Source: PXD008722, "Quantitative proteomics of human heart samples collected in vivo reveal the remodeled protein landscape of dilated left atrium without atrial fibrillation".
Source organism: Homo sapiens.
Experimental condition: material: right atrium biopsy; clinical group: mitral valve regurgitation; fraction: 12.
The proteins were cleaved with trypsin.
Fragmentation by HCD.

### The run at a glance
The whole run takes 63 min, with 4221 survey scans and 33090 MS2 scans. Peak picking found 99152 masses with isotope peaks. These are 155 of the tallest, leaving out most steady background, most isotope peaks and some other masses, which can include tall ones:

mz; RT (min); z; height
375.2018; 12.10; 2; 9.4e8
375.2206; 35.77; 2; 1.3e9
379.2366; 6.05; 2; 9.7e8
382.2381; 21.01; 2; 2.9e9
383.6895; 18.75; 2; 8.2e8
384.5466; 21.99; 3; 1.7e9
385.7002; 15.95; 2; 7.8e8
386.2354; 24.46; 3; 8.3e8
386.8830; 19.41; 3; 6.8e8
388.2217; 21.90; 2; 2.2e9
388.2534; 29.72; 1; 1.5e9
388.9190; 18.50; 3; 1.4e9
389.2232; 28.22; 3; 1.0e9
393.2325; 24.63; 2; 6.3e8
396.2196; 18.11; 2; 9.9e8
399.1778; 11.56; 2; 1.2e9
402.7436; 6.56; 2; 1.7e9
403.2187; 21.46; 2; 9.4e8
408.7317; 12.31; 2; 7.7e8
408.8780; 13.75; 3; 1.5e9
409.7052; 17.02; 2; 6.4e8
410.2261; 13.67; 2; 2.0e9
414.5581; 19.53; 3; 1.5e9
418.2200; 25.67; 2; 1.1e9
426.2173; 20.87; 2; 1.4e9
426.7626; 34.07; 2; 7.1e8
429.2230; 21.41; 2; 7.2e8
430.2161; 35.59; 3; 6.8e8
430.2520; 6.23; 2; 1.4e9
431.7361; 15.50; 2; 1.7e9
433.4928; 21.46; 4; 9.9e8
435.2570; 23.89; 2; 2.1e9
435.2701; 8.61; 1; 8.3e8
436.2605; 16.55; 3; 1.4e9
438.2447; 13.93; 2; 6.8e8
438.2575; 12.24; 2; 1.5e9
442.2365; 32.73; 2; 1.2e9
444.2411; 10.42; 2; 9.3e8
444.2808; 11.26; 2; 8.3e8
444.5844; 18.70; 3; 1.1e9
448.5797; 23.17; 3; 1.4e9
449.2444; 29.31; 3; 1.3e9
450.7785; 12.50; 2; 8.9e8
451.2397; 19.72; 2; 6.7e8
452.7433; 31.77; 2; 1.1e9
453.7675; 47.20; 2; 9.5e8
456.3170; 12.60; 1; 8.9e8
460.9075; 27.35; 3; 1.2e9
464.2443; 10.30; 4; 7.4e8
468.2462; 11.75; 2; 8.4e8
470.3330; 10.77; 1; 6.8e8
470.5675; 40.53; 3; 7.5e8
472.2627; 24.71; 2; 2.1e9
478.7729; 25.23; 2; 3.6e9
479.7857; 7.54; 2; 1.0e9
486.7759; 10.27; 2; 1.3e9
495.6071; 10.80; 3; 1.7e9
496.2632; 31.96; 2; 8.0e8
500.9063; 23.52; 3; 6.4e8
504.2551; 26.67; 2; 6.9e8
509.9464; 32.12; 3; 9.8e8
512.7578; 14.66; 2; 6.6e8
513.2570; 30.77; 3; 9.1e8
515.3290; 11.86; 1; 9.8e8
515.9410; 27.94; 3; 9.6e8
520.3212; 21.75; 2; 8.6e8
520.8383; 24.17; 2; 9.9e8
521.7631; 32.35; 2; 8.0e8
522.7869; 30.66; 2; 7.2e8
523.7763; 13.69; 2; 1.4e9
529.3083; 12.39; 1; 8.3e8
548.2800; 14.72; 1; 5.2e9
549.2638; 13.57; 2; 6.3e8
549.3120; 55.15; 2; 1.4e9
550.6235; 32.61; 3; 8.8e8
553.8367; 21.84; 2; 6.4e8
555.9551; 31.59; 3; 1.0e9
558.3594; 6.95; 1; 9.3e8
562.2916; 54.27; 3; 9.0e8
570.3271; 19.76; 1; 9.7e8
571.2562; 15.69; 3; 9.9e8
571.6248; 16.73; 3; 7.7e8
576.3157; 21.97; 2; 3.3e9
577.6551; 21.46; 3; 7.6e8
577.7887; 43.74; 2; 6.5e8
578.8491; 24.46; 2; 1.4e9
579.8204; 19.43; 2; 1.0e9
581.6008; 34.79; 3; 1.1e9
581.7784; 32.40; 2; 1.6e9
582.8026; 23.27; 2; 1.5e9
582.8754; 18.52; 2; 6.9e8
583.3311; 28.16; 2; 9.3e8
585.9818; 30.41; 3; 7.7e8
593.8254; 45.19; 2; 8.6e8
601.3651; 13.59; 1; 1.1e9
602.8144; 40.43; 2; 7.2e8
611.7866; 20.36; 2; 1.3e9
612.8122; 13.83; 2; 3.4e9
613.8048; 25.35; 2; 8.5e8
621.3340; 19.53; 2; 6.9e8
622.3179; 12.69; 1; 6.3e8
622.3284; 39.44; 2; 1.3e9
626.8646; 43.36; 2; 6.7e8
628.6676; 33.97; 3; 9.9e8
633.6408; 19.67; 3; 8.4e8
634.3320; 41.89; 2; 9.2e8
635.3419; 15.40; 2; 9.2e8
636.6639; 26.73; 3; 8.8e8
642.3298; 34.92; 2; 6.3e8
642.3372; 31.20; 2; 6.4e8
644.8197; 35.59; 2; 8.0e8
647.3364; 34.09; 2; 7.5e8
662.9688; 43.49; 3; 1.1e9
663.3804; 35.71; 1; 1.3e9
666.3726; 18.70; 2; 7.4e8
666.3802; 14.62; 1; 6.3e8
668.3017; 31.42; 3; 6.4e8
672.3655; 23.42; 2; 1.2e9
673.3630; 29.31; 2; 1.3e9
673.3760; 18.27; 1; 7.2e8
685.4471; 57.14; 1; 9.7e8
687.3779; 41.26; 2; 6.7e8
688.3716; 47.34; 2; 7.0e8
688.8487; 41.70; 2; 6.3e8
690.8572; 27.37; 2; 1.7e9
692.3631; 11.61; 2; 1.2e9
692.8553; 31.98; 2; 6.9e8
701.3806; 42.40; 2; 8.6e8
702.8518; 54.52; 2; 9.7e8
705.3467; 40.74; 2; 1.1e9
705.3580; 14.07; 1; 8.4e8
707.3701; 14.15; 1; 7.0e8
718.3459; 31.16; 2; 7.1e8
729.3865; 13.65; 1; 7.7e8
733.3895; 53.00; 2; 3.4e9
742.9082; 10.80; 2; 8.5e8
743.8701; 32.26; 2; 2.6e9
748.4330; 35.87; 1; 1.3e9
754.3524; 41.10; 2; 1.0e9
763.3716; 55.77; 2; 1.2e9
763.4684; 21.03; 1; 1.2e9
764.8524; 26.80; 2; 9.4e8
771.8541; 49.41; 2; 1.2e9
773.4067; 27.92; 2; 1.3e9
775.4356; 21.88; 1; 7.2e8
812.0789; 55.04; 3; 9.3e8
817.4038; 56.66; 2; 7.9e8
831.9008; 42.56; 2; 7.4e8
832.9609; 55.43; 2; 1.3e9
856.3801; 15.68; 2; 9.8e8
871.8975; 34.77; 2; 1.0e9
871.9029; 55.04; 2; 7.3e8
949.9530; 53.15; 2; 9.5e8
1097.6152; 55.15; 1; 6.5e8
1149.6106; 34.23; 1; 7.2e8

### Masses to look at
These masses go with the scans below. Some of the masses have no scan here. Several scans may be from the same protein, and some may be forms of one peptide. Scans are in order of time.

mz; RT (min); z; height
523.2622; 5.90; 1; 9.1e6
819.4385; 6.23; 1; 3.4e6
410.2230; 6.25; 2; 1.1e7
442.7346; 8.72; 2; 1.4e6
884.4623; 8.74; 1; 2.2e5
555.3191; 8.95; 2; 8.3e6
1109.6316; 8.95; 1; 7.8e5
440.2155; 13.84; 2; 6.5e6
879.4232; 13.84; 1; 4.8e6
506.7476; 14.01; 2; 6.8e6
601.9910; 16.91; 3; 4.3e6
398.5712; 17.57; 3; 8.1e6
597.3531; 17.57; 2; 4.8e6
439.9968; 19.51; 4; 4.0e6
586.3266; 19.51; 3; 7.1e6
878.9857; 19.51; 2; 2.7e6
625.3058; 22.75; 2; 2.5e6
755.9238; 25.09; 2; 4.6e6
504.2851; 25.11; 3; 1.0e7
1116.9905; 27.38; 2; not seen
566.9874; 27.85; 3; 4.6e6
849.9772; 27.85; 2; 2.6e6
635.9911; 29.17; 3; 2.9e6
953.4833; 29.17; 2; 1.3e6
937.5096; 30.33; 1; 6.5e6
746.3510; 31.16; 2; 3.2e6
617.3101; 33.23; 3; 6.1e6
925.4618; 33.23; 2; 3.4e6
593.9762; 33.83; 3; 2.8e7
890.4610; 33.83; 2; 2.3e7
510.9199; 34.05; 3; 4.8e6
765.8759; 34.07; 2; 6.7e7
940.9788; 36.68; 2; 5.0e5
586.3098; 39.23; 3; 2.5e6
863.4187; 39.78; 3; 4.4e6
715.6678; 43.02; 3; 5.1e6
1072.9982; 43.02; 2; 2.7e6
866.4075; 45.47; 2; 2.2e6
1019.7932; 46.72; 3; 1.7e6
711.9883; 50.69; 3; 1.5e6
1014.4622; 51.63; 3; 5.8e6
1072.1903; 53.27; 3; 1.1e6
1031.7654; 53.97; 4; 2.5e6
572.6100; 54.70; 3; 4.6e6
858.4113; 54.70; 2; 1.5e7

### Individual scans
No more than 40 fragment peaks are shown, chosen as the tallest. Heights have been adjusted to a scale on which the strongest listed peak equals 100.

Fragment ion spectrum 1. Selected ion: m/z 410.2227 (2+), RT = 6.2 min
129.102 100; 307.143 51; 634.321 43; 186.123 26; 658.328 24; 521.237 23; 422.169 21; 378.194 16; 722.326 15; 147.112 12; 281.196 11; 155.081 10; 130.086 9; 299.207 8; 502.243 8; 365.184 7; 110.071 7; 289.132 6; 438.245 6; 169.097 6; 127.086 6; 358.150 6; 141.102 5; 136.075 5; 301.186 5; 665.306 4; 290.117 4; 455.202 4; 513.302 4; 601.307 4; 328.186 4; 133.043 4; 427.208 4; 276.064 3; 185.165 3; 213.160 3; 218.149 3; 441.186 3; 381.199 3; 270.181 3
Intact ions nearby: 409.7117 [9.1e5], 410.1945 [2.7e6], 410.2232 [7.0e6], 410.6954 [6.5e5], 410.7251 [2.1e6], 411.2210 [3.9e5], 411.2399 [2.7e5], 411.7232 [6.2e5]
Candidates, best first:
* GKLVDC[Carbamidomethyl]K	0.99
Peak identities: 129.10 y_1-H2O, 307.14 y_2, 634.32 y_5, 186.12 b_2, 521.24 y_4, 422.17 y_3, 147.11 y_1, 281.20 b_3-H2O, 130.09 y_1-NH3, 299.21 b_3, 289.13 y_2-H2O, 169.10 b_2-NH3, 290.12 y_2-NH3, 513.30 b_5, 328.19 int LVD, 133.04 immonium C(cam), 276.06 int DC[Carbamidomethyl], 185.17 int LV-CO, 213.16 int LV

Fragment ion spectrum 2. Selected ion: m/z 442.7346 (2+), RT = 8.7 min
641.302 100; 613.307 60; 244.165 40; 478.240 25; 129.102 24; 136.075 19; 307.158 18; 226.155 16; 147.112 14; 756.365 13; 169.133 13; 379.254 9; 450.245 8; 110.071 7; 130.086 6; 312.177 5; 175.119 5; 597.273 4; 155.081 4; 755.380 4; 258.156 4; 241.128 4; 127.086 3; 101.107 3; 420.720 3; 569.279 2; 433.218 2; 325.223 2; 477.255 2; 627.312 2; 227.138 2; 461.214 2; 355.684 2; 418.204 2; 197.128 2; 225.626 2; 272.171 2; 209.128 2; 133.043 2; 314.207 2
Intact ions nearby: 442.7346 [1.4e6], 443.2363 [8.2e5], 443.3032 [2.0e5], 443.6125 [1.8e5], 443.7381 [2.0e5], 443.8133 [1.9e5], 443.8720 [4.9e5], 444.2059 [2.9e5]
Candidates, best first:
* TRGYYPK	0.98
Peak identities: 641.30 b_5, 613.31 a_5, 244.17 y_2, 478.24 b_4, 129.10 y_1-H2O, 136.08 immonium Y, 226.16 y_2-H2O, 147.11 y_1, 450.25 a_4, 130.09 y_1-NH3, 258.16 b_2, 241.13 b_2-NH3, 101.11 immonium K, 627.31 y_5, 227.14 y_2-NH3, 461.21 b_4-NH3

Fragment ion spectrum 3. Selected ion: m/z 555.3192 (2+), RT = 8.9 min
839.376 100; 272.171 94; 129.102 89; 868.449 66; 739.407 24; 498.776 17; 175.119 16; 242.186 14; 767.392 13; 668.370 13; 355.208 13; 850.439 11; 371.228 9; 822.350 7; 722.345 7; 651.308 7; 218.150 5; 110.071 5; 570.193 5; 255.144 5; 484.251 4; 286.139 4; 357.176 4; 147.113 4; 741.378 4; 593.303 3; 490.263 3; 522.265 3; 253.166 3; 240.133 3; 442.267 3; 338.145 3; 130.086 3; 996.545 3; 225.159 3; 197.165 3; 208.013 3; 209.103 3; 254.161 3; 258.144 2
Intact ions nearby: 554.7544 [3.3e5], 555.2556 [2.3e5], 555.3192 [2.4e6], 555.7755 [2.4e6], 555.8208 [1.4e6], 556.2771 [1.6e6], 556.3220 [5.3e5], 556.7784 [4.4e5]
Candidates, best first:
* LKEAIAEHAK	0.99
Peak identities: 129.10 y_1-H2O, 868.45 y_8, 739.41 y_7, 498.78 y_9^2, 242.19 b_2, 668.37 y_6, 355.21 y_3, 850.44 y_8-H2O, 371.23 b_3, 218.15 y_2, 110.07 immonium H, 484.25 y_4, 147.11 y_1, 490.26 y_9-NH3^2, 442.27 b_4, 338.15 int AEH, 130.09 y_1-NH3, 996.55 y_9, 225.16 b_2-NH3

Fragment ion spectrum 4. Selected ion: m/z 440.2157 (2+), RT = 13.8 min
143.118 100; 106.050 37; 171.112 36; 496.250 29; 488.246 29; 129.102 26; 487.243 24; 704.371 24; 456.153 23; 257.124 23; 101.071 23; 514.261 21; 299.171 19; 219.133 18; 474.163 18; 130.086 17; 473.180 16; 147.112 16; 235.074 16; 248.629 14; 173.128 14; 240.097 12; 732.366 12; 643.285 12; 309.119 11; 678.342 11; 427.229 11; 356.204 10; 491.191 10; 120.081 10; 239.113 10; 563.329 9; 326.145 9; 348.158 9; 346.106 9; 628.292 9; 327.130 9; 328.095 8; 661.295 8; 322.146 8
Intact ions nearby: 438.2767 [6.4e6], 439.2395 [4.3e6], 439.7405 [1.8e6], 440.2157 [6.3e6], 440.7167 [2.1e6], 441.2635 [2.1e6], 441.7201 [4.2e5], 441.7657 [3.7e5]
Candidates, best first:
* AVQQSM[Oxidation]LS	0.99
Peak identities: 143.12 a_2, 106.05 y_1, 171.11 b_2, 496.25 b_5-H2O, 257.12 int QQ, 101.07 immonium Q, 514.26 b_5, 299.17 b_3, 219.13 y_2, 235.07 int SM[Oxidation], 643.29 b_6-H2O, 427.23 b_4, 491.19 int QQSM[Oxidation], 348.16 y_3-H2O, 661.30 b_6

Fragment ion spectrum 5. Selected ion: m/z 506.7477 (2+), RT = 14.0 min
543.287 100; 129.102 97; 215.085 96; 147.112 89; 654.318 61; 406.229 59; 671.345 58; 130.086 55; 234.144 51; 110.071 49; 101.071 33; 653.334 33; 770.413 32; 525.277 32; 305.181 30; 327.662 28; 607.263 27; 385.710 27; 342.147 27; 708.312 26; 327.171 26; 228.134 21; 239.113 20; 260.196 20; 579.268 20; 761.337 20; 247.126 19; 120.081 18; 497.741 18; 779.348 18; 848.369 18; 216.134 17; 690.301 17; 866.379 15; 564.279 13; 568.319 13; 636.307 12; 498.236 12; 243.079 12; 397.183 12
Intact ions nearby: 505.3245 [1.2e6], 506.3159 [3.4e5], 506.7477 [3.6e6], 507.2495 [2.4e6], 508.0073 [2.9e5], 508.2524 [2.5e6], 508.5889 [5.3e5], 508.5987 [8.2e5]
Candidates, best first:
* C[Pyro-carbamidomethyl]VVQHTASK	0.75
* another sequence or form	0.25
Peak identities: 543.29 y_5, 129.10 y_1-H2O, 215.09 a_2, 147.11 y_1, 654.32 y_6-NH3, 406.23 y_4, 671.35 y_6, 130.09 y_1-NH3, 234.14 y_2, 110.07 immonium H, 101.07 immonium Q, 653.33 y_6-H2O, 770.41 y_7, 525.28 y_5-H2O, 305.18 y_3, 327.66 y_6-NH3^2, 607.26 b_5, 385.71 y_7^2, 342.15 b_3, 708.31 b_6, 327.17 y_6-H2O^2, 228.13 int VQ, 239.11 int HT, 579.27 a_5, 761.34 b_7-H2O, 497.74 precursor-H2O^2, 779.35 b_7, 848.37 b_8-H2O, 216.13 y_2-H2O, 690.30 b_6-H2O, 866.38 b_8, 498.24 precursor-NH3^2, 243.08 b_2, 397.18 int HTAS

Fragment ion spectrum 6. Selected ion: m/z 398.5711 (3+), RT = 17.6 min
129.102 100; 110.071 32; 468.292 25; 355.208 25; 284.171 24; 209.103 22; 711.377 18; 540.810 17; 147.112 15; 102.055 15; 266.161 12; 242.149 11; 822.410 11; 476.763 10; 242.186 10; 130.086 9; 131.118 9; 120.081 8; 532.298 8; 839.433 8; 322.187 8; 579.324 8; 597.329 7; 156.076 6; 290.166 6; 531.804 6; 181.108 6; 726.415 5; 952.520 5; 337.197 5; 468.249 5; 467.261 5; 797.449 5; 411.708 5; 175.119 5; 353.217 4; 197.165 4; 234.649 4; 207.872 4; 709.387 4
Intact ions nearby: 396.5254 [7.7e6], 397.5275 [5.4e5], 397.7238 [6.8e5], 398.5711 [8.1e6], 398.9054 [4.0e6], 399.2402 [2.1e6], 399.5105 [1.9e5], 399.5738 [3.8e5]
Candidates, best first:
* LKLQNELAHK	0.99
Peak identities: 129.10 y_1-H2O, 110.07 immonium H, 468.29 y_4, 355.21 y_3, 284.17 y_2, 209.10 int AH, 711.38 y_6, 540.81 y_9^2, 147.11 y_1, 102.06 immonium E, 266.16 y_2-H2O, 242.15 int LQ, 822.41 y_7-NH3, 476.76 y_8^2, 242.19 b_2, 130.09 y_1-NH3, 532.30 y_9-NH3^2, 839.43 y_7, 322.19 int LAH, 579.32 y_5-H2O, 597.33 y_5, 290.17 y_5-H2O^2, 531.80 y_9-H2O^2, 181.11 int AH-CO, 726.42 b_6, 952.52 y_8, 337.20 y_3-H2O, 468.25 y_8-NH3^2, 411.71 y_7-NH3^2, 234.65 y_4^2, 709.39 b_6-NH3

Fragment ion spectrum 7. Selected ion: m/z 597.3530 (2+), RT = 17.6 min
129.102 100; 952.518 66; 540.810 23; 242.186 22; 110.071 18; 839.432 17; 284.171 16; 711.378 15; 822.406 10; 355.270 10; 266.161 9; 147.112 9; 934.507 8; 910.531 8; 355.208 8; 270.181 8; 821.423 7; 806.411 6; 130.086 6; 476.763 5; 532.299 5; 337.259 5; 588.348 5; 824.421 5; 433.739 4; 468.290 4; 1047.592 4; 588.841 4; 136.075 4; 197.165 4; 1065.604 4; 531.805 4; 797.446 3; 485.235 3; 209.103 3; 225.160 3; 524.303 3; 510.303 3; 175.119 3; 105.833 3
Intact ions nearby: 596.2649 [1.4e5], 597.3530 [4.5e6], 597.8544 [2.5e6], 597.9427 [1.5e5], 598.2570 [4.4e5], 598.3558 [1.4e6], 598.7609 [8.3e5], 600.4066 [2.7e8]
The same neutral mass as scan 6, at another charge and at about the same time. The peaks in common include that scan's y_2, y_3, y_4, y_6, y_7, y_8, y_8^2 and y_9^2.
Candidates, best first:
* LKLQNELAHK	0.99
Peak identities: 129.10 y_1-H2O, 952.52 y_8, 540.81 y_9^2, 242.19 b_2, 110.07 immonium H, 839.43 y_7, 284.17 y_2, 711.38 y_6, 822.41 y_7-NH3, 355.27 b_3, 266.16 y_2-H2O, 147.11 y_1, 934.51 y_8-H2O, 910.53 b_8, 355.21 y_3, 821.42 y_7-H2O, 130.09 y_1-NH3, 476.76 y_8^2, 532.30 y_9-NH3^2, 337.26 b_3-H2O, 588.35 precursor-H2O^2, 468.29 y_4, 1047.59 b_9, 588.84 precursor-NH3^2, 531.81 y_9-H2O^2, 485.24 int LQNE, 209.10 int AH, 225.16 b_2-NH3, 524.30 b_9^2

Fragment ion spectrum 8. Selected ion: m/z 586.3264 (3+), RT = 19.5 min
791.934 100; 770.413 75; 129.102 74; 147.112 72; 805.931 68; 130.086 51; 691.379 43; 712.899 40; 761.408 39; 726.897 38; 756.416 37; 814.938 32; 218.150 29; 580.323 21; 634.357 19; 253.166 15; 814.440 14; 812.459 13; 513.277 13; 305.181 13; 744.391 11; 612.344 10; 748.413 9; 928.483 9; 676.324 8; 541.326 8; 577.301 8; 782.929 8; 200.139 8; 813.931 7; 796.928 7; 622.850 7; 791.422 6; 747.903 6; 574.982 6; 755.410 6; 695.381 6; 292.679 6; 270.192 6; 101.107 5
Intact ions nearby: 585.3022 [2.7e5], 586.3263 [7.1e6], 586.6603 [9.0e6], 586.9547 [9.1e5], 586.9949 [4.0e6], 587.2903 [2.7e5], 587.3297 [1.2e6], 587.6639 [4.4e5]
Candidates, best first:
* LRNEVTVLRGENASAK	0.99
Peak identities: 770.41 b_14^2, 129.10 y_1-H2O, 147.11 y_1, 805.93 b_15^2, 130.09 y_1-NH3, 691.38 b_12^2, 761.41 b_14-H2O^2, 726.90 b_13^2, 218.15 y_2, 580.32 precursor-H2O^3, 634.36 b_11^2, 253.17 b_2-NH3, 812.46 b_7, 513.28 b_4, 305.18 y_3, 744.39 y_14^2, 612.34 b_5, 928.48 y_9-NH3, 676.32 y_7, 541.33 b_9^2, 200.14 y_2-H2O, 813.93 y_15-NH3^2, 796.93 b_15-H2O^2, 622.85 y_12^2, 695.38 b_6-H2O, 270.19 b_2, 101.11 immonium K

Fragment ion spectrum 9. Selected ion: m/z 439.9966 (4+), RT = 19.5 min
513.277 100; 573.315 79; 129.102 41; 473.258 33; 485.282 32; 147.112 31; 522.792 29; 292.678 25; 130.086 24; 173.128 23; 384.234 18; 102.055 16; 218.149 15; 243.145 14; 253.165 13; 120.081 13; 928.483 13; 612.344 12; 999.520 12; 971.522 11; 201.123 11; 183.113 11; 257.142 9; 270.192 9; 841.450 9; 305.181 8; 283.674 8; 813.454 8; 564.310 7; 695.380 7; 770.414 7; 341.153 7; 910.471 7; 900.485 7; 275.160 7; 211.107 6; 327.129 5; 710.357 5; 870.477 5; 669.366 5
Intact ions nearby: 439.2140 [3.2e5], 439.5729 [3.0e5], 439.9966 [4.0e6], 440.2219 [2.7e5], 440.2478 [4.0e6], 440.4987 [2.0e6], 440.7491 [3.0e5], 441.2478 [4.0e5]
Same neutral mass as scan 8, at another charge and at about the same time. The peaks in common include that scan's b_2, b_4, b_5, b_14^2, y_1, y_2 and y_3.
Candidates, best first:
* LRNEVTVLRGENASAK	0.99
Peak identities: 513.28 b_4, 573.32 y_11^2, 129.10 y_1-H2O, 473.26 y_9^2, 485.28 a_4, 147.11 y_1, 522.79 y_10^2, 130.09 y_1-NH3, 384.23 b_3, 102.06 immonium E, 218.15 y_2, 253.17 b_2-NH3, 928.48 y_9-NH3, 612.34 b_5, 201.12 y_2-NH3, 257.14 b_4^2, 270.19 b_2, 305.18 y_3, 564.31 y_11-H2O^2, 695.38 b_6-H2O, 770.41 b_14^2

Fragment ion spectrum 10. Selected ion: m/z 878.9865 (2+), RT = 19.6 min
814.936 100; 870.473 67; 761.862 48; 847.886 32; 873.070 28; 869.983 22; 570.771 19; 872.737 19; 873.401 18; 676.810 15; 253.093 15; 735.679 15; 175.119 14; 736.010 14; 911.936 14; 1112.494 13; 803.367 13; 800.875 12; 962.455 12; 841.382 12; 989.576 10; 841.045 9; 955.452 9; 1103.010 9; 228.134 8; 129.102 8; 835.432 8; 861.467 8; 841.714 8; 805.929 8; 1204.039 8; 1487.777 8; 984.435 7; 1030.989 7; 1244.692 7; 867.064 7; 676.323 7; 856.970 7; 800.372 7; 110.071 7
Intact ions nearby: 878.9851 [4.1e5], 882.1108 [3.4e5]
Candidates, best first:
* LRNEVTVLRGENASAK	0.90
Peak identities: 870.47 precursor-NH3^2, 869.98 precursor-H2O^2, 129.10 y_1-H2O, 805.93 b_15^2, 1487.78 y_14, 1244.69 y_12, 676.32 y_7

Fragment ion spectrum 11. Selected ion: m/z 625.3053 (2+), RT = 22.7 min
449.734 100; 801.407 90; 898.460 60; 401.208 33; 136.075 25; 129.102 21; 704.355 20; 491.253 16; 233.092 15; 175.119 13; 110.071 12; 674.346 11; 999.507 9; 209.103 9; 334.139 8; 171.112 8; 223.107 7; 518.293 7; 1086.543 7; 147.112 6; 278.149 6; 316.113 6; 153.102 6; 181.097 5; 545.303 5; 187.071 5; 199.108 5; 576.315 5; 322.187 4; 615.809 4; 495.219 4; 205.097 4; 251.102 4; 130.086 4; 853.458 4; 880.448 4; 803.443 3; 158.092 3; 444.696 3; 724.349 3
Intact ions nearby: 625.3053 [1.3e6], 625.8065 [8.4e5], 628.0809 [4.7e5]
Candidates, best first:
* YSTPPGETLER	0.99
Peak identities: 449.73 y_8^2, 801.41 y_7, 898.46 y_8, 401.21 y_7^2, 136.08 immonium Y, 704.36 y_6, 491.25 y_9-H2O^2, 233.09 b_2-H2O, 175.12 y_1, 999.51 y_9, 334.14 b_3-H2O, 171.11 int TP-CO, 223.11 a_2, 518.29 y_4, 1086.54 y_10, 181.10 int TP-H2O, 187.07 int GE, 199.11 int TP, 251.10 b_2, 880.45 y_8-H2O, 158.09 y_1-NH3

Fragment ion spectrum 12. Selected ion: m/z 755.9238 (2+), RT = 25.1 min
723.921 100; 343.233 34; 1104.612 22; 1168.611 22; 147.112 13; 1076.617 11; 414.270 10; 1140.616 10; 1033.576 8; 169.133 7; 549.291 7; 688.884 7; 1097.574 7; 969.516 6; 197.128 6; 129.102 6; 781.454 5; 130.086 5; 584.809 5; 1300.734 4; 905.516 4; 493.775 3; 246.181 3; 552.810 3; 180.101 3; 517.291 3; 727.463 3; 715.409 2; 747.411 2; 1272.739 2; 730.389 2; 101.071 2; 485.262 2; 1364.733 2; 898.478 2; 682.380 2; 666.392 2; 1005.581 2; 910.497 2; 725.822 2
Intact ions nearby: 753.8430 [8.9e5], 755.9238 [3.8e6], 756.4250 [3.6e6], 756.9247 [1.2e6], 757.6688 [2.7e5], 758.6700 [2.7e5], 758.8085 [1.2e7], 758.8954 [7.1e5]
Candidates, best first:
* LM[Oxidation]ALREPAAQAPVK	0.99
Peak identities: 723.92 precursor-CH4SO^2, 343.23 y_3, 1104.61 b_11-CH4SO, 1168.61 b_11, 147.11 y_1, 414.27 y_4, 1140.62 a_11, 1033.58 b_10-CH4SO, 549.29 b_10^2, 1097.57 b_10, 969.52 b_9, 197.13 b_2-CH4SO, 129.10 y_1-H2O, 781.45 y_8, 130.09 y_1-NH3, 584.81 b_11^2, 1300.73 b_13-CH4SO, 905.52 b_9-CH4SO, 246.18 y_2, 747.41 precursor-NH3^2, 730.39 b_6, 101.07 immonium Q, 485.26 b_9^2, 1364.73 b_13, 898.48 b_8, 666.39 b_6-CH4SO, 910.50 y_9

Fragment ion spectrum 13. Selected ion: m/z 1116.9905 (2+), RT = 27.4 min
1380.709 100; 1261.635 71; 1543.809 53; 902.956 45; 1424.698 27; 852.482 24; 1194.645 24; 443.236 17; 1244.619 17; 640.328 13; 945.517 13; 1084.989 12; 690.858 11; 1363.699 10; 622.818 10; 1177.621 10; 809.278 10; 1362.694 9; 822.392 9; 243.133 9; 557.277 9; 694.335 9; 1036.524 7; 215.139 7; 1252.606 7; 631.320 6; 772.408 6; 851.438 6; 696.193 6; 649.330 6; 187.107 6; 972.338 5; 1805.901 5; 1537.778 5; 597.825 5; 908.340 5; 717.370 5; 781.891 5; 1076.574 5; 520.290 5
Candidates, best first:
* DM[Oxidation]GSC[Carbamidomethyl]EIYPQTIQHNPNGR	0.90
Peak identities: 1261.64 y_11, 1424.70 y_12, 443.24 y_4, 1084.99 precursor-CH4SO^2, 809.28 b_7, 822.39 y_7, 557.28 y_5, 694.34 y_6, 1036.52 y_9, 631.32 y_11^2, 696.19 b_6, 972.34 b_8, 1537.78 y_13, 908.34 b_8-CH4SO

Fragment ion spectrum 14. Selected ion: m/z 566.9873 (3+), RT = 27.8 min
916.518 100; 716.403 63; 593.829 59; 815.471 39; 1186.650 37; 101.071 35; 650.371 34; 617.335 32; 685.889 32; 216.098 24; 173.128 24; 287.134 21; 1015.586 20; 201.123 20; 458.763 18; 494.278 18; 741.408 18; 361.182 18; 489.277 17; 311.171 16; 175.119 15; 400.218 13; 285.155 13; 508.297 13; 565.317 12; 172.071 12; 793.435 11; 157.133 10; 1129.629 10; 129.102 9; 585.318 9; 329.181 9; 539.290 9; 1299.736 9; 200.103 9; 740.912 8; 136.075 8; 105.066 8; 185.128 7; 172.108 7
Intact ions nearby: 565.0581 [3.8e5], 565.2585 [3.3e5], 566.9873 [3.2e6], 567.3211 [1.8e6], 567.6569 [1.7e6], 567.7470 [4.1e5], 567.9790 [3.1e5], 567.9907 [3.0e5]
Candidates, best first:
* LSQALGNVTVVQKGER	0.99
Peak identities: 916.52 y_8, 716.40 y_6, 593.83 y_11^2, 815.47 y_7, 1186.65 y_11, 101.07 immonium Q, 650.37 y_12^2, 617.34 y_5, 685.89 y_13^2, 216.10 int SQ, 173.13 a_2, 287.13 y_2-NH3, 1015.59 y_9, 201.12 b_2, 458.76 y_8^2, 741.41 y_14-NH3^2, 361.18 y_3, 489.28 y_4, 311.17 b_3-H2O, 175.12 y_1, 400.22 b_4, 285.16 int LGN, 508.30 y_9^2, 565.32 y_10^2, 172.07 int GN, 793.44 y_15^2, 157.13 int AL-CO, 1129.63 y_10, 585.32 y_11-NH3^2, 329.18 b_3, 1299.74 y_12, 200.10 int QA, 740.91 y_14-H2O^2, 185.13 int AL, 172.11 int QA-CO

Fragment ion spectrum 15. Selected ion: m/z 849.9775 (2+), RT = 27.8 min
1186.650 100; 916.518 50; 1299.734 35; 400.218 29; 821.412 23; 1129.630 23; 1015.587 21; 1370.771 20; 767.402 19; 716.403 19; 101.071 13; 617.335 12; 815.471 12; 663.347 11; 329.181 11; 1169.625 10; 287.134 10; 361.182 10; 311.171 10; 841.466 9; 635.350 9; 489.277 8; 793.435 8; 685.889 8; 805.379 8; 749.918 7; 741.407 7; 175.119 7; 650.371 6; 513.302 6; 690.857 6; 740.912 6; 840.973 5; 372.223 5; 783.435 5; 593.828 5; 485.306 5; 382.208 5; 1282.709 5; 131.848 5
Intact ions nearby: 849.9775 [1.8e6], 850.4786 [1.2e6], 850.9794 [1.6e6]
The same neutral mass as scan 14, at another charge and at about the same time. The peaks in common include scan 14's y_9, y_10, y_11, y_11^2, y_12, y_12^2, y_13^2 and y_15^2.
Candidates, best first:
* LSQALGNVTVVQKGER	0.99
Peak identities: 1186.65 y_11, 916.52 y_8, 1299.73 y_12, 400.22 b_4, 1129.63 y_10, 1015.59 y_9, 1370.77 y_13, 716.40 y_6, 101.07 immonium Q, 617.34 y_5, 815.47 y_7, 329.18 b_3, 1169.63 y_11-NH3, 287.13 y_2-NH3, 361.18 y_3, 311.17 b_3-H2O, 841.47 precursor-NH3^2, 489.28 y_4, 793.44 y_15^2, 685.89 y_13^2, 749.92 y_14^2, 741.41 y_14-NH3^2, 175.12 y_1, 650.37 y_12^2, 513.30 b_5, 740.91 y_14-H2O^2, 840.97 precursor-H2O^2, 372.22 a_4, 783.44 b_8, 593.83 y_11^2, 485.31 a_5, 382.21 b_4-H2O, 1282.71 y_12-NH3

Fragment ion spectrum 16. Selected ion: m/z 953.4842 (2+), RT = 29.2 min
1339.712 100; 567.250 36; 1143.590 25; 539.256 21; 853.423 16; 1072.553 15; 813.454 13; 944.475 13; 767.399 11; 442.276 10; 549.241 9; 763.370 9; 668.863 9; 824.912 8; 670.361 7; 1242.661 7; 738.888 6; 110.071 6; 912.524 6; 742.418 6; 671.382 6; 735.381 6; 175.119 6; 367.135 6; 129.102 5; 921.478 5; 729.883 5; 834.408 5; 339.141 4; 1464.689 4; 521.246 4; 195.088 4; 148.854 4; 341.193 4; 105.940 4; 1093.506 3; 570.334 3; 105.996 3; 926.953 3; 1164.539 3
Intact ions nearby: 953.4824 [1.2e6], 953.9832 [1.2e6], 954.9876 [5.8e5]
Candidates, best first:
* SIGN[Deamidated]GHPVAC[Carbamidomethyl]VAATQPVAR	0.99
Peak identities: 1339.71 y_13, 567.25 b_6, 1143.59 y_11, 539.26 a_6, 853.42 y_17^2, 1072.55 y_10, 813.45 y_8, 944.48 precursor-H2O^2, 767.40 y_15^2, 442.28 y_4, 549.24 b_6-H2O, 763.37 b_8, 824.91 y_16^2, 670.36 y_13^2, 1242.66 y_12, 738.89 y_14^2, 110.07 immonium H, 912.52 y_9, 742.42 y_7, 671.38 y_6, 735.38 a_8, 175.12 y_1, 367.14 int GN[Deamidated]GH, 729.88 y_14-H2O^2, 834.41 b_9, 1464.69 b_15, 195.09 int GH, 1093.51 b_11, 570.33 y_5, 1164.54 b_12

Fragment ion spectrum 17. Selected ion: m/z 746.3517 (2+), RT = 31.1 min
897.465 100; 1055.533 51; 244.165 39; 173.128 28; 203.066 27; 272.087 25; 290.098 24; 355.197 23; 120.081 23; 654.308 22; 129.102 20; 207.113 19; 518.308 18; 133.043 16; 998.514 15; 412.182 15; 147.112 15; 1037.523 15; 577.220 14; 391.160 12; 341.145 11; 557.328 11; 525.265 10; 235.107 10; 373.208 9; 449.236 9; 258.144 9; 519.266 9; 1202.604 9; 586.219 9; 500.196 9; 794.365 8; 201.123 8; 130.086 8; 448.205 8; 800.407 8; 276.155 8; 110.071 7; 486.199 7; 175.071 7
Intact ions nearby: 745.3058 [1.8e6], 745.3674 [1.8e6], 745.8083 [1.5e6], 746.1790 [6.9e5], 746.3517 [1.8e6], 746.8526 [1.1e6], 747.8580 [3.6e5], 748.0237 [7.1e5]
Candidates, best first:
* SDSFGTPNEAIEPK	0.99
Peak identities: 897.47 y_8, 1055.53 y_10, 244.17 y_2, 203.07 b_2, 272.09 b_3-H2O, 290.10 b_3, 355.20 y_3-H2O, 120.08 immonium F, 654.31 int PNEAIE, 129.10 y_1-H2O, 207.11 int SF-CO, 998.51 y_9, 412.18 int PNEA, 147.11 y_1, 1037.52 y_10-H2O, 577.22 b_6-H2O, 341.15 int PNE, 557.33 y_5, 525.27 int PNEAI, 235.11 int SF, 373.21 y_3, 449.24 y_8^2, 519.27 y_10-H2O^2, 1202.60 y_11, 130.09 y_1-NH3, 800.41 y_7, 175.07 a_2

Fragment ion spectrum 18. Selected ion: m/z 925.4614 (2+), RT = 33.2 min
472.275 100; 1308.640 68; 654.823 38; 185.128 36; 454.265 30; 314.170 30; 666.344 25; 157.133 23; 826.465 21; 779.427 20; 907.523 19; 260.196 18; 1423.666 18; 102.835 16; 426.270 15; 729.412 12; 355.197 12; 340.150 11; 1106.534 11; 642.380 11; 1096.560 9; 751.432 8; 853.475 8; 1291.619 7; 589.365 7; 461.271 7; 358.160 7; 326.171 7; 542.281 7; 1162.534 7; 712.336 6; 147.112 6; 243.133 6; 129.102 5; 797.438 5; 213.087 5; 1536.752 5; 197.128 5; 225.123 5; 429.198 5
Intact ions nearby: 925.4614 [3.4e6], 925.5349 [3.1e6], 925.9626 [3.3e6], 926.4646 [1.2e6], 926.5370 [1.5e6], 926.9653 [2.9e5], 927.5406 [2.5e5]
Candidates, best first:
* ALELDPDNETYKSNLK	0.99
Peak identities: 1308.64 y_11, 654.82 y_11^2, 185.13 b_2, 314.17 b_3, 157.13 a_2, 260.20 y_2, 1423.67 y_12, 340.15 int ELD-H2O, 1096.56 y_9, 853.48 y_7, 1291.62 y_11-NH3, 589.37 y_5, 461.27 y_4, 358.16 int ELD, 326.17 int LDP, 542.28 b_5, 712.34 y_12^2, 147.11 y_1, 243.13 int LE, 129.10 y_1-H2O, 213.09 int DP, 1536.75 y_13, 225.12 int LE-H2O

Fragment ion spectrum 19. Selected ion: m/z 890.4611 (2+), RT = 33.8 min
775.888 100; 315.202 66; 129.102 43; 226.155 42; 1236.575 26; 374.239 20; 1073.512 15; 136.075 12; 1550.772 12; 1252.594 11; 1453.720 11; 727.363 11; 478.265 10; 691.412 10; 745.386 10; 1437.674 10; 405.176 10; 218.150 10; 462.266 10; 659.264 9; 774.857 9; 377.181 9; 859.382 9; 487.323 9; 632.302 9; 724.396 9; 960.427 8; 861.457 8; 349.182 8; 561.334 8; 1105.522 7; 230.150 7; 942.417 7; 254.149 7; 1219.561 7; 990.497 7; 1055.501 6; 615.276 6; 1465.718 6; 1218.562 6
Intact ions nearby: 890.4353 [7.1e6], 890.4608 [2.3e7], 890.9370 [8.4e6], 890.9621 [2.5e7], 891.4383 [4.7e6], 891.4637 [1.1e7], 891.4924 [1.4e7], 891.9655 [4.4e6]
Candidates, best first:
* TKPPEGYDTVTLYPKA	0.90
Peak identities: 775.89 y_14^2, 315.20 y_3, 226.16 int KP, 136.08 immonium Y, 1550.77 y_14, 1453.72 y_13, 727.36 y_13^2, 478.27 y_4, 218.15 y_2, 659.26 int PPEGYD, 230.15 b_2, 1465.72 b_13
Probably mixed in: ITQGQFDEHYVLSSR, charge 2, m/z 890.43; its peaks: 349.18 y_3, 462.27 y_4, 561.33 y_5, 724.40 y_6, 861.46 y_7, 990.50 y_8, 1105.52 y_9, 1252.59 y_10, 1437.67 y_12

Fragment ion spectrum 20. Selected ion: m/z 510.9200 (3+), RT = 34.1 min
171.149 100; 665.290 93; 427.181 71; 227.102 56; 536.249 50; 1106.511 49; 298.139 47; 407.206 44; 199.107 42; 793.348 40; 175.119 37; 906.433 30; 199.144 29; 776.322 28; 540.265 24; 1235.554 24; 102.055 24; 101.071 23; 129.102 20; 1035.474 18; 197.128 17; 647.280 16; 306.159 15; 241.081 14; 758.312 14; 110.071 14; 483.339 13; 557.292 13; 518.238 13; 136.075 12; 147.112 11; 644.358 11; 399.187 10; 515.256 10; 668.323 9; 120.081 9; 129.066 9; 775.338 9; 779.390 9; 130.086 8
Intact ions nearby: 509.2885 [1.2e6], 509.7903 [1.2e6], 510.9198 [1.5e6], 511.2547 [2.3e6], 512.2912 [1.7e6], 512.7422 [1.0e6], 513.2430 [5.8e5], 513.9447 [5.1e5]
Candidates, best first:
* VVPEAELQEETMR	0.99
Peak identities: 171.15 a_2, 665.29 y_5, 427.18 int PEAE, 227.10 int PE, 536.25 y_4, 1106.51 y_9, 298.14 int PEA, 407.21 y_3, 199.11 int PE-CO, 793.35 y_6, 175.12 y_1, 906.43 y_7, 199.14 b_2, 776.32 y_6-NH3, 540.27 int PEAEL, 1235.55 y_10, 102.06 immonium E, 101.07 immonium Q, 1035.47 y_8, 197.13 int VP, 647.28 y_5-H2O, 306.16 y_2, 518.24 y_8^2, 668.32 int PEAELQ, 775.34 y_6-H2O

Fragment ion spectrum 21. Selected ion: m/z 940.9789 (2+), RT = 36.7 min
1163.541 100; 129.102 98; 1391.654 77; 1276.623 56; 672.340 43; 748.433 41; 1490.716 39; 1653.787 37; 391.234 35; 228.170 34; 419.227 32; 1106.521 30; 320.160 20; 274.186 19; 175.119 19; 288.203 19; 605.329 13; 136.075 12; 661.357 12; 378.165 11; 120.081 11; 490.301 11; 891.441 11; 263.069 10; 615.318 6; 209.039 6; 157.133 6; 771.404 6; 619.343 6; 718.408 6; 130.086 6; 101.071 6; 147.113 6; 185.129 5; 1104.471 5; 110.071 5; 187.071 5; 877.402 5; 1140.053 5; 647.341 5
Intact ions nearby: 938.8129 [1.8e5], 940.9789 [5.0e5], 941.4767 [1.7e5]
Candidates, best first:
* VKYVDLGGS[Formyl]YVGPTQNR	0.85
* another sequence or form	0.15
Peak identities: 1163.54 y_11, 1391.65 y_13, 1276.62 y_12, 672.34 y_6, 1490.72 y_14, 1653.79 y_15, 391.23 b_3, 228.17 b_2, 1106.52 y_10, 320.16 int YVG, 175.12 y_1, 605.33 b_5, 136.08 immonium Y, 378.17 int YVD, 490.30 b_4, 891.44 y_16^2, 615.32 y_5, 771.40 y_7, 718.41 b_6, 101.07 immonium Q

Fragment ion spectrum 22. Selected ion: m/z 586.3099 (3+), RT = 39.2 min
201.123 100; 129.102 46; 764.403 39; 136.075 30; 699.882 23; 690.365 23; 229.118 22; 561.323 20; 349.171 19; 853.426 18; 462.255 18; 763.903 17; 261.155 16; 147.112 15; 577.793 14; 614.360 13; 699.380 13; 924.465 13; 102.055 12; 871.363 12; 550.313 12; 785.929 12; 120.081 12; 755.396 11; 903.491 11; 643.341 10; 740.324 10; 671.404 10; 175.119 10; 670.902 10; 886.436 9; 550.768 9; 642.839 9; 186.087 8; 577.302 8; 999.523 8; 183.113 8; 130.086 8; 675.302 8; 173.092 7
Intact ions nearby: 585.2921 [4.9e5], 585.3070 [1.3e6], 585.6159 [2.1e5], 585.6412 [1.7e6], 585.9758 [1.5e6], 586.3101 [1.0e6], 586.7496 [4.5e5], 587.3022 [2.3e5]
Candidates, best first:
* KFKEVAEAYEVLSDK picked at isotope +1	0.99
Peak identities: 129.10 y_1-H2O, 136.08 immonium Y, 690.37 y_6, 561.32 y_5, 349.17 y_3, 853.43 y_7, 462.26 y_4, 147.11 y_1, 614.36 b_5-H2O, 924.47 y_8, 102.06 immonium E, 120.08 immonium F, 903.49 b_8, 130.09 y_1-NH3

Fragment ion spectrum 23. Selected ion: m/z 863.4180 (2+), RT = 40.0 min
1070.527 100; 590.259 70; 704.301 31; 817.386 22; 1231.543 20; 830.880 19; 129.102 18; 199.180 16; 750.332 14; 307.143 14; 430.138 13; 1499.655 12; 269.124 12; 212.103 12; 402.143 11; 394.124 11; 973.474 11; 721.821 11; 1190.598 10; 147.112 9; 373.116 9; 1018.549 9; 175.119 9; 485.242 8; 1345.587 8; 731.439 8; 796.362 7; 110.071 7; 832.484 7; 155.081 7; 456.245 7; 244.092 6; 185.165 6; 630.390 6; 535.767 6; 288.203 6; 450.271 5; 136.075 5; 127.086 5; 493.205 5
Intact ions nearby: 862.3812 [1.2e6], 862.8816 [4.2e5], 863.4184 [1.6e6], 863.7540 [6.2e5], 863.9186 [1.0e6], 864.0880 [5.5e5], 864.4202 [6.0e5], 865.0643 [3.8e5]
Candidates, best first: no reliable match

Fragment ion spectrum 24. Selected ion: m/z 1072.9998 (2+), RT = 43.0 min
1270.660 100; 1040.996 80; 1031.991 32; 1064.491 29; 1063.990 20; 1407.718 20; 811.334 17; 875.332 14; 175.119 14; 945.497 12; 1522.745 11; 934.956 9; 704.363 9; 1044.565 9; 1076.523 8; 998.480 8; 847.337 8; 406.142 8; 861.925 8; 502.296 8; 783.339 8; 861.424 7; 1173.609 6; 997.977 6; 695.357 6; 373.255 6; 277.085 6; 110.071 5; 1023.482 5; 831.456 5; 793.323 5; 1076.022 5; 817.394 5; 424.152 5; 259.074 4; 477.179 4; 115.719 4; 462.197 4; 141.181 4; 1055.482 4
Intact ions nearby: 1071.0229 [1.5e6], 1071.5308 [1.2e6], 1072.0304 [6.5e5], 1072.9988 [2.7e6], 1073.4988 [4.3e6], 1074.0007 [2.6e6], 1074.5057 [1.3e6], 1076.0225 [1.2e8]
Candidates, best first:
* EM[Oxidation]FAQDHPEVNSLEEVVR	0.99
Peak identities: 1270.66 y_11, 1041.00 precursor-CH4SO^2, 1064.49 precursor-NH3^2, 1063.99 precursor-H2O^2, 1407.72 y_12, 811.33 b_7-CH4SO, 875.33 b_7, 175.12 y_1, 945.50 y_8, 1522.75 y_13, 934.96 y_16^2, 704.36 y_12^2, 1044.57 y_9, 847.34 a_7, 406.14 b_3-H2O, 861.93 y_15^2 isotope, 502.30 y_4, 861.42 y_15^2, 1173.61 y_10, 695.36 y_12-H2O^2, 373.26 y_3, 277.09 b_2, 110.07 immonium H, 831.46 y_7, 817.39 y_14-NH3^2, 424.15 b_3, 259.07 b_2-H2O, 477.18 b_4-H2O, 462.20 int FAQD

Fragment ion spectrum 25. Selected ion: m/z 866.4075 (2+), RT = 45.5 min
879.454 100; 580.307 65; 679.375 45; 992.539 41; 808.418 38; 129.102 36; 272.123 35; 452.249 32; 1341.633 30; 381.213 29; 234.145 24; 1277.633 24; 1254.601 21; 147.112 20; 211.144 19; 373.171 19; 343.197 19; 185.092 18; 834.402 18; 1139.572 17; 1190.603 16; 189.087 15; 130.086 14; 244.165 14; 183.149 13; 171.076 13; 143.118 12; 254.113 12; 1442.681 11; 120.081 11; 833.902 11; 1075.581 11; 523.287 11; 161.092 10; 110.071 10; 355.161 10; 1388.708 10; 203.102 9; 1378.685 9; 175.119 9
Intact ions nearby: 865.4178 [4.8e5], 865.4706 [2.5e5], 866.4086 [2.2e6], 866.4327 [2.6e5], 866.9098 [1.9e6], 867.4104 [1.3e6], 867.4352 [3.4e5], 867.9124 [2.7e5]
Candidates, best first:
* STTTSDM[Oxidation]IAEVGAAFSK	0.99
Peak identities: 879.45 y_9, 580.31 y_6, 679.38 y_7, 992.54 y_10, 808.42 y_8, 129.10 y_1-H2O, 272.12 b_3-H2O, 452.25 y_4, 1341.63 y_13, 381.21 y_3, 234.15 y_2, 1277.63 y_13-CH4SO, 1254.60 y_12, 147.11 y_1, 373.17 b_4-H2O, 185.09 int TT-H2O, 834.40 precursor-CH4SO^2, 1139.57 y_11, 1190.60 y_12-CH4SO, 189.09 b_2, 130.09 y_1-NH3, 171.08 b_2-H2O, 1442.68 y_14, 120.08 immonium F, 1075.58 y_11-CH4SO, 523.29 y_5, 161.09 a_2, 203.10 int TT, 1378.69 y_14-CH4SO

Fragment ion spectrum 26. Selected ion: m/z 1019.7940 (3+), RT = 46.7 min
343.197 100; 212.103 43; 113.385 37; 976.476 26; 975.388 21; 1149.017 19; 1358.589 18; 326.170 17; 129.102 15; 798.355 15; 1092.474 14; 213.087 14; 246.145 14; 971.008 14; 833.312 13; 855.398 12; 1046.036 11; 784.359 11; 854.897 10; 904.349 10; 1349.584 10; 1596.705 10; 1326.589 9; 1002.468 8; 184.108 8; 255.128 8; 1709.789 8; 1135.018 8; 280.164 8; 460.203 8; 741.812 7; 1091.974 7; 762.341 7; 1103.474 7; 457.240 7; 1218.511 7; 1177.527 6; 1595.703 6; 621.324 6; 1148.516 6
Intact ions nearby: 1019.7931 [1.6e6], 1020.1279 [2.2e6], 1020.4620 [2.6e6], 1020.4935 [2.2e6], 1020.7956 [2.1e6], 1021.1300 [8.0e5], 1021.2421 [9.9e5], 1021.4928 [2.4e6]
Candidates, best first:
* KSEDEEDAAKDTYIIEC[Carbamidomethyl]QGIGM[Oxidation]TNPNL	0.99
Peak identities: 343.20 y_3, 212.10 int NP, 975.39 b_9, 326.17 y_3-NH3, 798.36 b_14^2, 1092.47 b_19^2 isotope, 246.15 y_2, 833.31 b_7, 855.40 b_15^2 isotope, 854.90 b_15^2, 904.35 b_8, 1349.58 y_12, 1596.71 b_14 isotope, 184.11 int NP-CO, 460.20 b_4, 741.81 b_13^2, 1091.97 b_19^2, 762.34 y_7, 1103.47 b_10, 457.24 y_4, 1218.51 b_11, 1595.70 b_14, 1148.52 b_20^2

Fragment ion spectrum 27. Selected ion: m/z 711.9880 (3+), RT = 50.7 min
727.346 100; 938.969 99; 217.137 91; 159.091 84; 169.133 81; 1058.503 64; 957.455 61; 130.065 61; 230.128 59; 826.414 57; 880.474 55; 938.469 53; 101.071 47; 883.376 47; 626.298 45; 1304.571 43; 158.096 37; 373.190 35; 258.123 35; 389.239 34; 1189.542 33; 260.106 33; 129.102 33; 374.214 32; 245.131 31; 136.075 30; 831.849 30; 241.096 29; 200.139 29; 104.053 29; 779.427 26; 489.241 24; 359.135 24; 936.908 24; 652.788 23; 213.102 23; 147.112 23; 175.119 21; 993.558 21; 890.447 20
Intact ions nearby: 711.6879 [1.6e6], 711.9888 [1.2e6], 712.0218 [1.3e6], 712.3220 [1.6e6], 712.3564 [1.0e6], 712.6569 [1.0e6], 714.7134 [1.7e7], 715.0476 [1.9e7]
Candidates, best first:
* IMQVN[Deamidated]GWDMTMVTHDQAR	0.95
Peak identities: 727.35 y_6, 217.14 a_2, 159.09 immonium W, 1058.50 y_9, 957.46 y_8, 826.41 y_7, 101.07 immonium Q, 626.30 y_5, 1304.57 y_11, 373.19 b_3, 1189.54 y_10, 260.11 int MQ, 374.21 y_3, 245.13 b_2, 831.85 y_14^2, 104.05 immonium M, 489.24 y_4, 359.14 int N[Deamidated]GW, 936.91 y_16-NH3^2, 652.79 y_11^2, 175.12 y_1

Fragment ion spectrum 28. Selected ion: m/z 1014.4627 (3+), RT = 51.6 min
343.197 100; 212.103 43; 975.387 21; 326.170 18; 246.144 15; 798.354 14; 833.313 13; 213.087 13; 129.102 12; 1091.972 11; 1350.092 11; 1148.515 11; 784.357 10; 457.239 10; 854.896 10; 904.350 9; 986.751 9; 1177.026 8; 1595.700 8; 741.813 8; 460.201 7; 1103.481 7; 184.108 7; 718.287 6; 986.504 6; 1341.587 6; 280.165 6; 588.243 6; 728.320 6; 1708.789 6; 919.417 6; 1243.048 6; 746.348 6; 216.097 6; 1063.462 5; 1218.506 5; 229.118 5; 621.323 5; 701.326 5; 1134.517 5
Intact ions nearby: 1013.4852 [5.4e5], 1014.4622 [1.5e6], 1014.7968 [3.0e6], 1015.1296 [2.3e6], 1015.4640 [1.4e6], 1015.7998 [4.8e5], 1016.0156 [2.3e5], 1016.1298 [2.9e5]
Against scan 26, the neutral mass is about 15.99 Da lighter. Shared peaks include that scan's b_14, b_14^2, b_15^2, b_19^2, b_20^2, y_2, y_3 and y_4. Shifted by that mass: that scan's y_7 to 746.35.
Candidates, best first:
* KSEDEEDAAKDTYIIEC[Carbamidomethyl]QGIGMTNPNL	0.99
Peak identities: 343.20 y_3, 212.10 int NP, 975.39 b_9, 326.17 y_3-NH3, 246.14 y_2, 798.35 b_14^2, 833.31 b_7, 1091.97 b_19^2, 1350.09 b_24^2, 1148.52 b_20^2, 457.24 y_4, 854.90 b_15^2, 904.35 b_8, 1177.03 b_21^2, 1595.70 b_14, 741.81 b_13^2, 460.20 b_4, 1103.48 b_10, 184.11 int NP-CO, 718.29 b_6, 1341.59 b_24-NH3^2, 1708.79 b_15, 919.42 b_16^2, 746.35 y_7, 216.10 int TN, 1063.46 b_18^2, 1218.51 b_11, 229.12 y_2-NH3

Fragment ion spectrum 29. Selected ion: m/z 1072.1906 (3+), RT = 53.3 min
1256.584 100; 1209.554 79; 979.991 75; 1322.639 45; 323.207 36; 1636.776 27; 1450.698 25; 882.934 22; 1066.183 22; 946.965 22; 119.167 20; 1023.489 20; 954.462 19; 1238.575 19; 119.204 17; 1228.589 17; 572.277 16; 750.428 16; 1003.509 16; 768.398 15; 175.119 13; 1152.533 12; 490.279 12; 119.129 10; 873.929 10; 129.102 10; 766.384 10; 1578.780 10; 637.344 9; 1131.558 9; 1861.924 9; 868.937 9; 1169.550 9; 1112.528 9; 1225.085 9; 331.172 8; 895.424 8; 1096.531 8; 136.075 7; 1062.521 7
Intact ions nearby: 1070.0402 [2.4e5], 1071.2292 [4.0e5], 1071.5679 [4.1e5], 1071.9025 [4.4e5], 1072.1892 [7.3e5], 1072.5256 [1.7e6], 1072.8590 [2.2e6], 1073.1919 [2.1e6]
Candidates, best first:
* SRSPGSPVGEGTGSPPKWQIGEQEFEALMR	0.99
Peak identities: 1256.58 b_14, 1209.55 y_10, 979.99 y_16^2, 1322.64 y_11, 323.21 int PPK, 1636.78 y_13, 1450.70 b_16, 882.93 b_18^2, 1066.18 precursor-H2O^3, 946.97 b_19^2, 1023.49 y_8, 954.46 b_10, 1238.58 b_14-H2O, 1228.59 a_14, 572.28 b_6, 750.43 int PPKWQI, 1003.51 b_20^2, 768.40 b_8, 175.12 y_1, 1152.53 y_9, 490.28 y_4, 873.93 b_18-H2O^2, 766.38 y_6, 1578.78 b_17, 637.34 int PPKWQ, 1861.92 y_15, 1169.55 b_13, 1112.53 b_12, 1225.09 b_24^2, 331.17 b_3, 895.42 y_7, 1096.53 b_22^2

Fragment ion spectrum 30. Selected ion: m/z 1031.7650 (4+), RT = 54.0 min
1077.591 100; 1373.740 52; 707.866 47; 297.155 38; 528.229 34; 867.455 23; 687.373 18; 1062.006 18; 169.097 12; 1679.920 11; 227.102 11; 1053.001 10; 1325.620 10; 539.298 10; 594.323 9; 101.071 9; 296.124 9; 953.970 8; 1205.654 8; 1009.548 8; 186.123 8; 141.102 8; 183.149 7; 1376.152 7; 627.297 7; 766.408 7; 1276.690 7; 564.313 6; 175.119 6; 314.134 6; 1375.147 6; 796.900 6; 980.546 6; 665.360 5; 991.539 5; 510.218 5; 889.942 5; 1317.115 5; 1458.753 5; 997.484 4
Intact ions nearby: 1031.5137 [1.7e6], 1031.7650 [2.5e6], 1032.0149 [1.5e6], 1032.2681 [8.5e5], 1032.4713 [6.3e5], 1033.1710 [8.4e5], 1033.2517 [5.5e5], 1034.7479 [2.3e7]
Candidates, best first:
* EILHAM[Oxidation]GKIPEDEIWQSEPESVDVPAQPITTTFLER picked at isotope +2	0.90
Peak identities: 1077.59 y_9, 1373.74 y_12, 297.16 int PAQ, 528.23 int PESVD, 867.46 y_7, 687.37 y_12^2, 1062.01 b_18^2, 169.10 int PA, 227.10 int PE, 1053.00 b_18-H2O^2, 1325.62 b_23^2, 539.30 y_9^2, 594.32 y_10-H2O^2, 101.07 immonium Q, 296.12 int SEP-H2O, 953.97 b_16^2, 1205.65 y_10, 1009.55 b_9, 186.12 int GK, 141.10 int PA-CO, 627.30 int PESVDV, 766.41 y_6, 1276.69 y_11, 564.31 b_5, 175.12 y_1, 314.13 int SEP, 1375.15 b_24^2, 796.90 b_14^2, 980.55 y_8, 665.36 y_5, 991.54 b_9-H2O, 889.94 b_15^2, 1317.12 b_23-NH3^2, 997.48 b_17^2

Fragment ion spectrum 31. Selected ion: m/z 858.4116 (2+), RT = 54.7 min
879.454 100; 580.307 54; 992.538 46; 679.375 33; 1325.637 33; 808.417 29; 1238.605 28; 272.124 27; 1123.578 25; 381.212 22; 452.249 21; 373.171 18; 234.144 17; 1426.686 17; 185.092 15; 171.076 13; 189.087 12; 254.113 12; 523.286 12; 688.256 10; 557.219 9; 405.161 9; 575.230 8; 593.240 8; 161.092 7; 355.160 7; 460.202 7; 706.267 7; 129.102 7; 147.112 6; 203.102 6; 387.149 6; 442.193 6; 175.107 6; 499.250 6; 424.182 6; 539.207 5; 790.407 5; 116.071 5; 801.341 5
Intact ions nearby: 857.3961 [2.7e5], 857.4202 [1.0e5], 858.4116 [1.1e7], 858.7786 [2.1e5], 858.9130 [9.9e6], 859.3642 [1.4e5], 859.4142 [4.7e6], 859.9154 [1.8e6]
Compared with scan 25, the neutral mass is about 15.99 Da lighter. The peaks in common include that scan's y_3, y_4, y_5, y_6, y_7, y_8, y_9 and y_10. Shifted by that mass: that scan's y_11 to 1123.58, y_12 to 1238.61, y_13 to 1325.64, y_14 to 1426.69.
Candidates, best first:
* STTTSDMIAEVGAAFSK	0.99
Peak identities: 879.45 y_9, 580.31 y_6, 992.54 y_10, 679.38 y_7, 1325.64 y_13, 808.42 y_8, 1238.61 y_12, 272.12 b_3-H2O, 1123.58 y_11, 381.21 y_3, 452.25 y_4, 373.17 b_4-H2O, 234.14 y_2, 1426.69 y_14, 185.09 int TT-H2O, 171.08 b_2-H2O, 189.09 b_2, 523.29 y_5, 405.16 int TTSD, 575.23 b_6-H2O, 593.24 b_6, 161.09 a_2, 460.20 b_5-H2O, 706.27 b_7-H2O, 129.10 y_1-H2O, 147.11 y_1, 203.10 int TT, 175.11 int TT-CO, 790.41 y_8-H2O

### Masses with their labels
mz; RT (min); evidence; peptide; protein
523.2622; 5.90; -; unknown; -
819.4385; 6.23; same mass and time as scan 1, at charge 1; GKLVDC[Carbamidomethyl]K; SPR
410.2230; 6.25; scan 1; GKLVDC[Carbamidomethyl]K; SPR
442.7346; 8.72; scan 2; TRGYYPK; RTCA
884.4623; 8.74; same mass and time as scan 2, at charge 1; TRGYYPK; RTCA
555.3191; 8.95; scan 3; LKEAIAEHAK; PREPL
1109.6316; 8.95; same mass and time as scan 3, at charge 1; LKEAIAEHAK; PREPL
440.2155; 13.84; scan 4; AVQQSM[Oxidation]LS; TAX1BP3
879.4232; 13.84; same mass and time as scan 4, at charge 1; AVQQSM[Oxidation]LS; TAX1BP3
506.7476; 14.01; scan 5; C[Pyro-carbamidomethyl]VVQHTASK (uncertain); Immunoglobulin delta heavy chain (P0DOX3) (or a close relative), if the peptide is right
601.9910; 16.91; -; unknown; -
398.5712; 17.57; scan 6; LKLQNELAHK; UACA
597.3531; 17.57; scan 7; LKLQNELAHK; UACA
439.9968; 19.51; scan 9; LRNEVTVLRGENASAK; CLIP1
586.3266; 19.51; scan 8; LRNEVTVLRGENASAK; CLIP1
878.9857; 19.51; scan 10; LRNEVTVLRGENASAK; CLIP1
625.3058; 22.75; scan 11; YSTPPGETLER; TTN
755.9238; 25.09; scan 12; LM[Oxidation]ALREPAAQAPVK; Immunoglobulin delta heavy chain (P0DOX3) (or a close relative)
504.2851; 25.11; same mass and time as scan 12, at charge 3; LM[Oxidation]ALREPAAQAPVK; Immunoglobulin delta heavy chain (P0DOX3) (or a close relative)
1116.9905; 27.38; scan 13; DM[Oxidation]GSC[Carbamidomethyl]EIYPQTIQHNPNGR; COPB2
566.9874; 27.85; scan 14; LSQALGNVTVVQKGER; NAXD
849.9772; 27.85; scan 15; LSQALGNVTVVQKGER; NAXD
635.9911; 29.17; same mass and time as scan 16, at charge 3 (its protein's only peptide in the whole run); SIGN[Deamidated]GHPVAC[Carbamidomethyl]VAATQPVAR; PHYKPL (rests on one peptide)
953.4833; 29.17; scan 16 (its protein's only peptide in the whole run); SIGN[Deamidated]GHPVAC[Carbamidomethyl]VAATQPVAR; PHYKPL (rests on one peptide)
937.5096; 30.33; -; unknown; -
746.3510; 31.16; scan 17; SDSFGTPNEAIEPK; TTN
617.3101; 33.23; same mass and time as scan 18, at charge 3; ALELDPDNETYKSNLK; SGTA
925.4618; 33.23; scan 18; ALELDPDNETYKSNLK; SGTA
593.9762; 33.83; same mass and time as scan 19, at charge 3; TKPPEGYDTVTLYPKA; PDLIM3
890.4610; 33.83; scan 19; TKPPEGYDTVTLYPKA; PDLIM3
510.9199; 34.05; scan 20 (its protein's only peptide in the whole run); VVPEAELQEETMR; ECHDC3 (rests on one peptide)
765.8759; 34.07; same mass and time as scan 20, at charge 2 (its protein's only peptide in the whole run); VVPEAELQEETMR; ECHDC3 (rests on one peptide)
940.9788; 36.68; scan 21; VKYVDLGGS[Formyl]YVGPTQNR; MAOB
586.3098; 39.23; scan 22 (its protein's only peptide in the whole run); KFKEVAEAYEVLSDK picked at isotope +1; DNAJB2 (rests on one peptide)
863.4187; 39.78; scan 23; unknown; -
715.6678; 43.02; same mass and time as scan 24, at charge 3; EM[Oxidation]FAQDHPEVNSLEEVVR; ME3
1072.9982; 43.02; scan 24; EM[Oxidation]FAQDHPEVNSLEEVVR; ME3
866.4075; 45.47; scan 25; STTTSDM[Oxidation]IAEVGAAFSK; NAXD
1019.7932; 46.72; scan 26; KSEDEEDAAKDTYIIEC[Carbamidomethyl]QGIGM[Oxidation]TNPNL; RTCA
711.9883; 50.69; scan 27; IMQVN[Deamidated]GWDMTMVTHDQAR; TAX1BP3
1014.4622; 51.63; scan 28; KSEDEEDAAKDTYIIEC[Carbamidomethyl]QGIGMTNPNL; RTCA
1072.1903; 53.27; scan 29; SRSPGSPVGEGTGSPPKWQIGEQEFEALMR; ADD1
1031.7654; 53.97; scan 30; EILHAM[Oxidation]GKIPEDEIWQSEPESVDVPAQPITTTFLER picked at isotope +2; MAOB
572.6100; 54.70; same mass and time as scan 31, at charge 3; STTTSDMIAEVGAAFSK; NAXD
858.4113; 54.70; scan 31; STTTSDMIAEVGAAFSK; NAXD

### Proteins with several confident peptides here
- Scans 2, 26 and 28: 2 peptides of RNA 3'-terminal phosphate cyclase (RTCA, O00442). These scans cover residues 157-163 and 340-366 of its 366 residues.
- Scans 4 and 27: 2 peptides of Tax1-binding protein 3 (TAX1BP3, O14907). These scans cover residues 77-94 and 117-124 of its 124 residues.
- Scans 11 and 17: 2 peptides of Isoform 6 of Titin (TTN, Q8WZ42-6). These scans cover residues 5051-5061 and 5164-5177 of its 5604 residues.
- Scans 14, 15, 25 and 31: 2 peptides of ATP-dependent (S)-NAD(P)H-hydrate dehydratase (NAXD, Q8IW45). These scans cover residues 234-249 and 327-343 of its 347 residues.
- Scans 21 and 30: 2 peptides of Amine oxidase [flavin-containing] B (MAOB, P27338). These scans cover residues 51-67 and 449-484 of its 520 residues.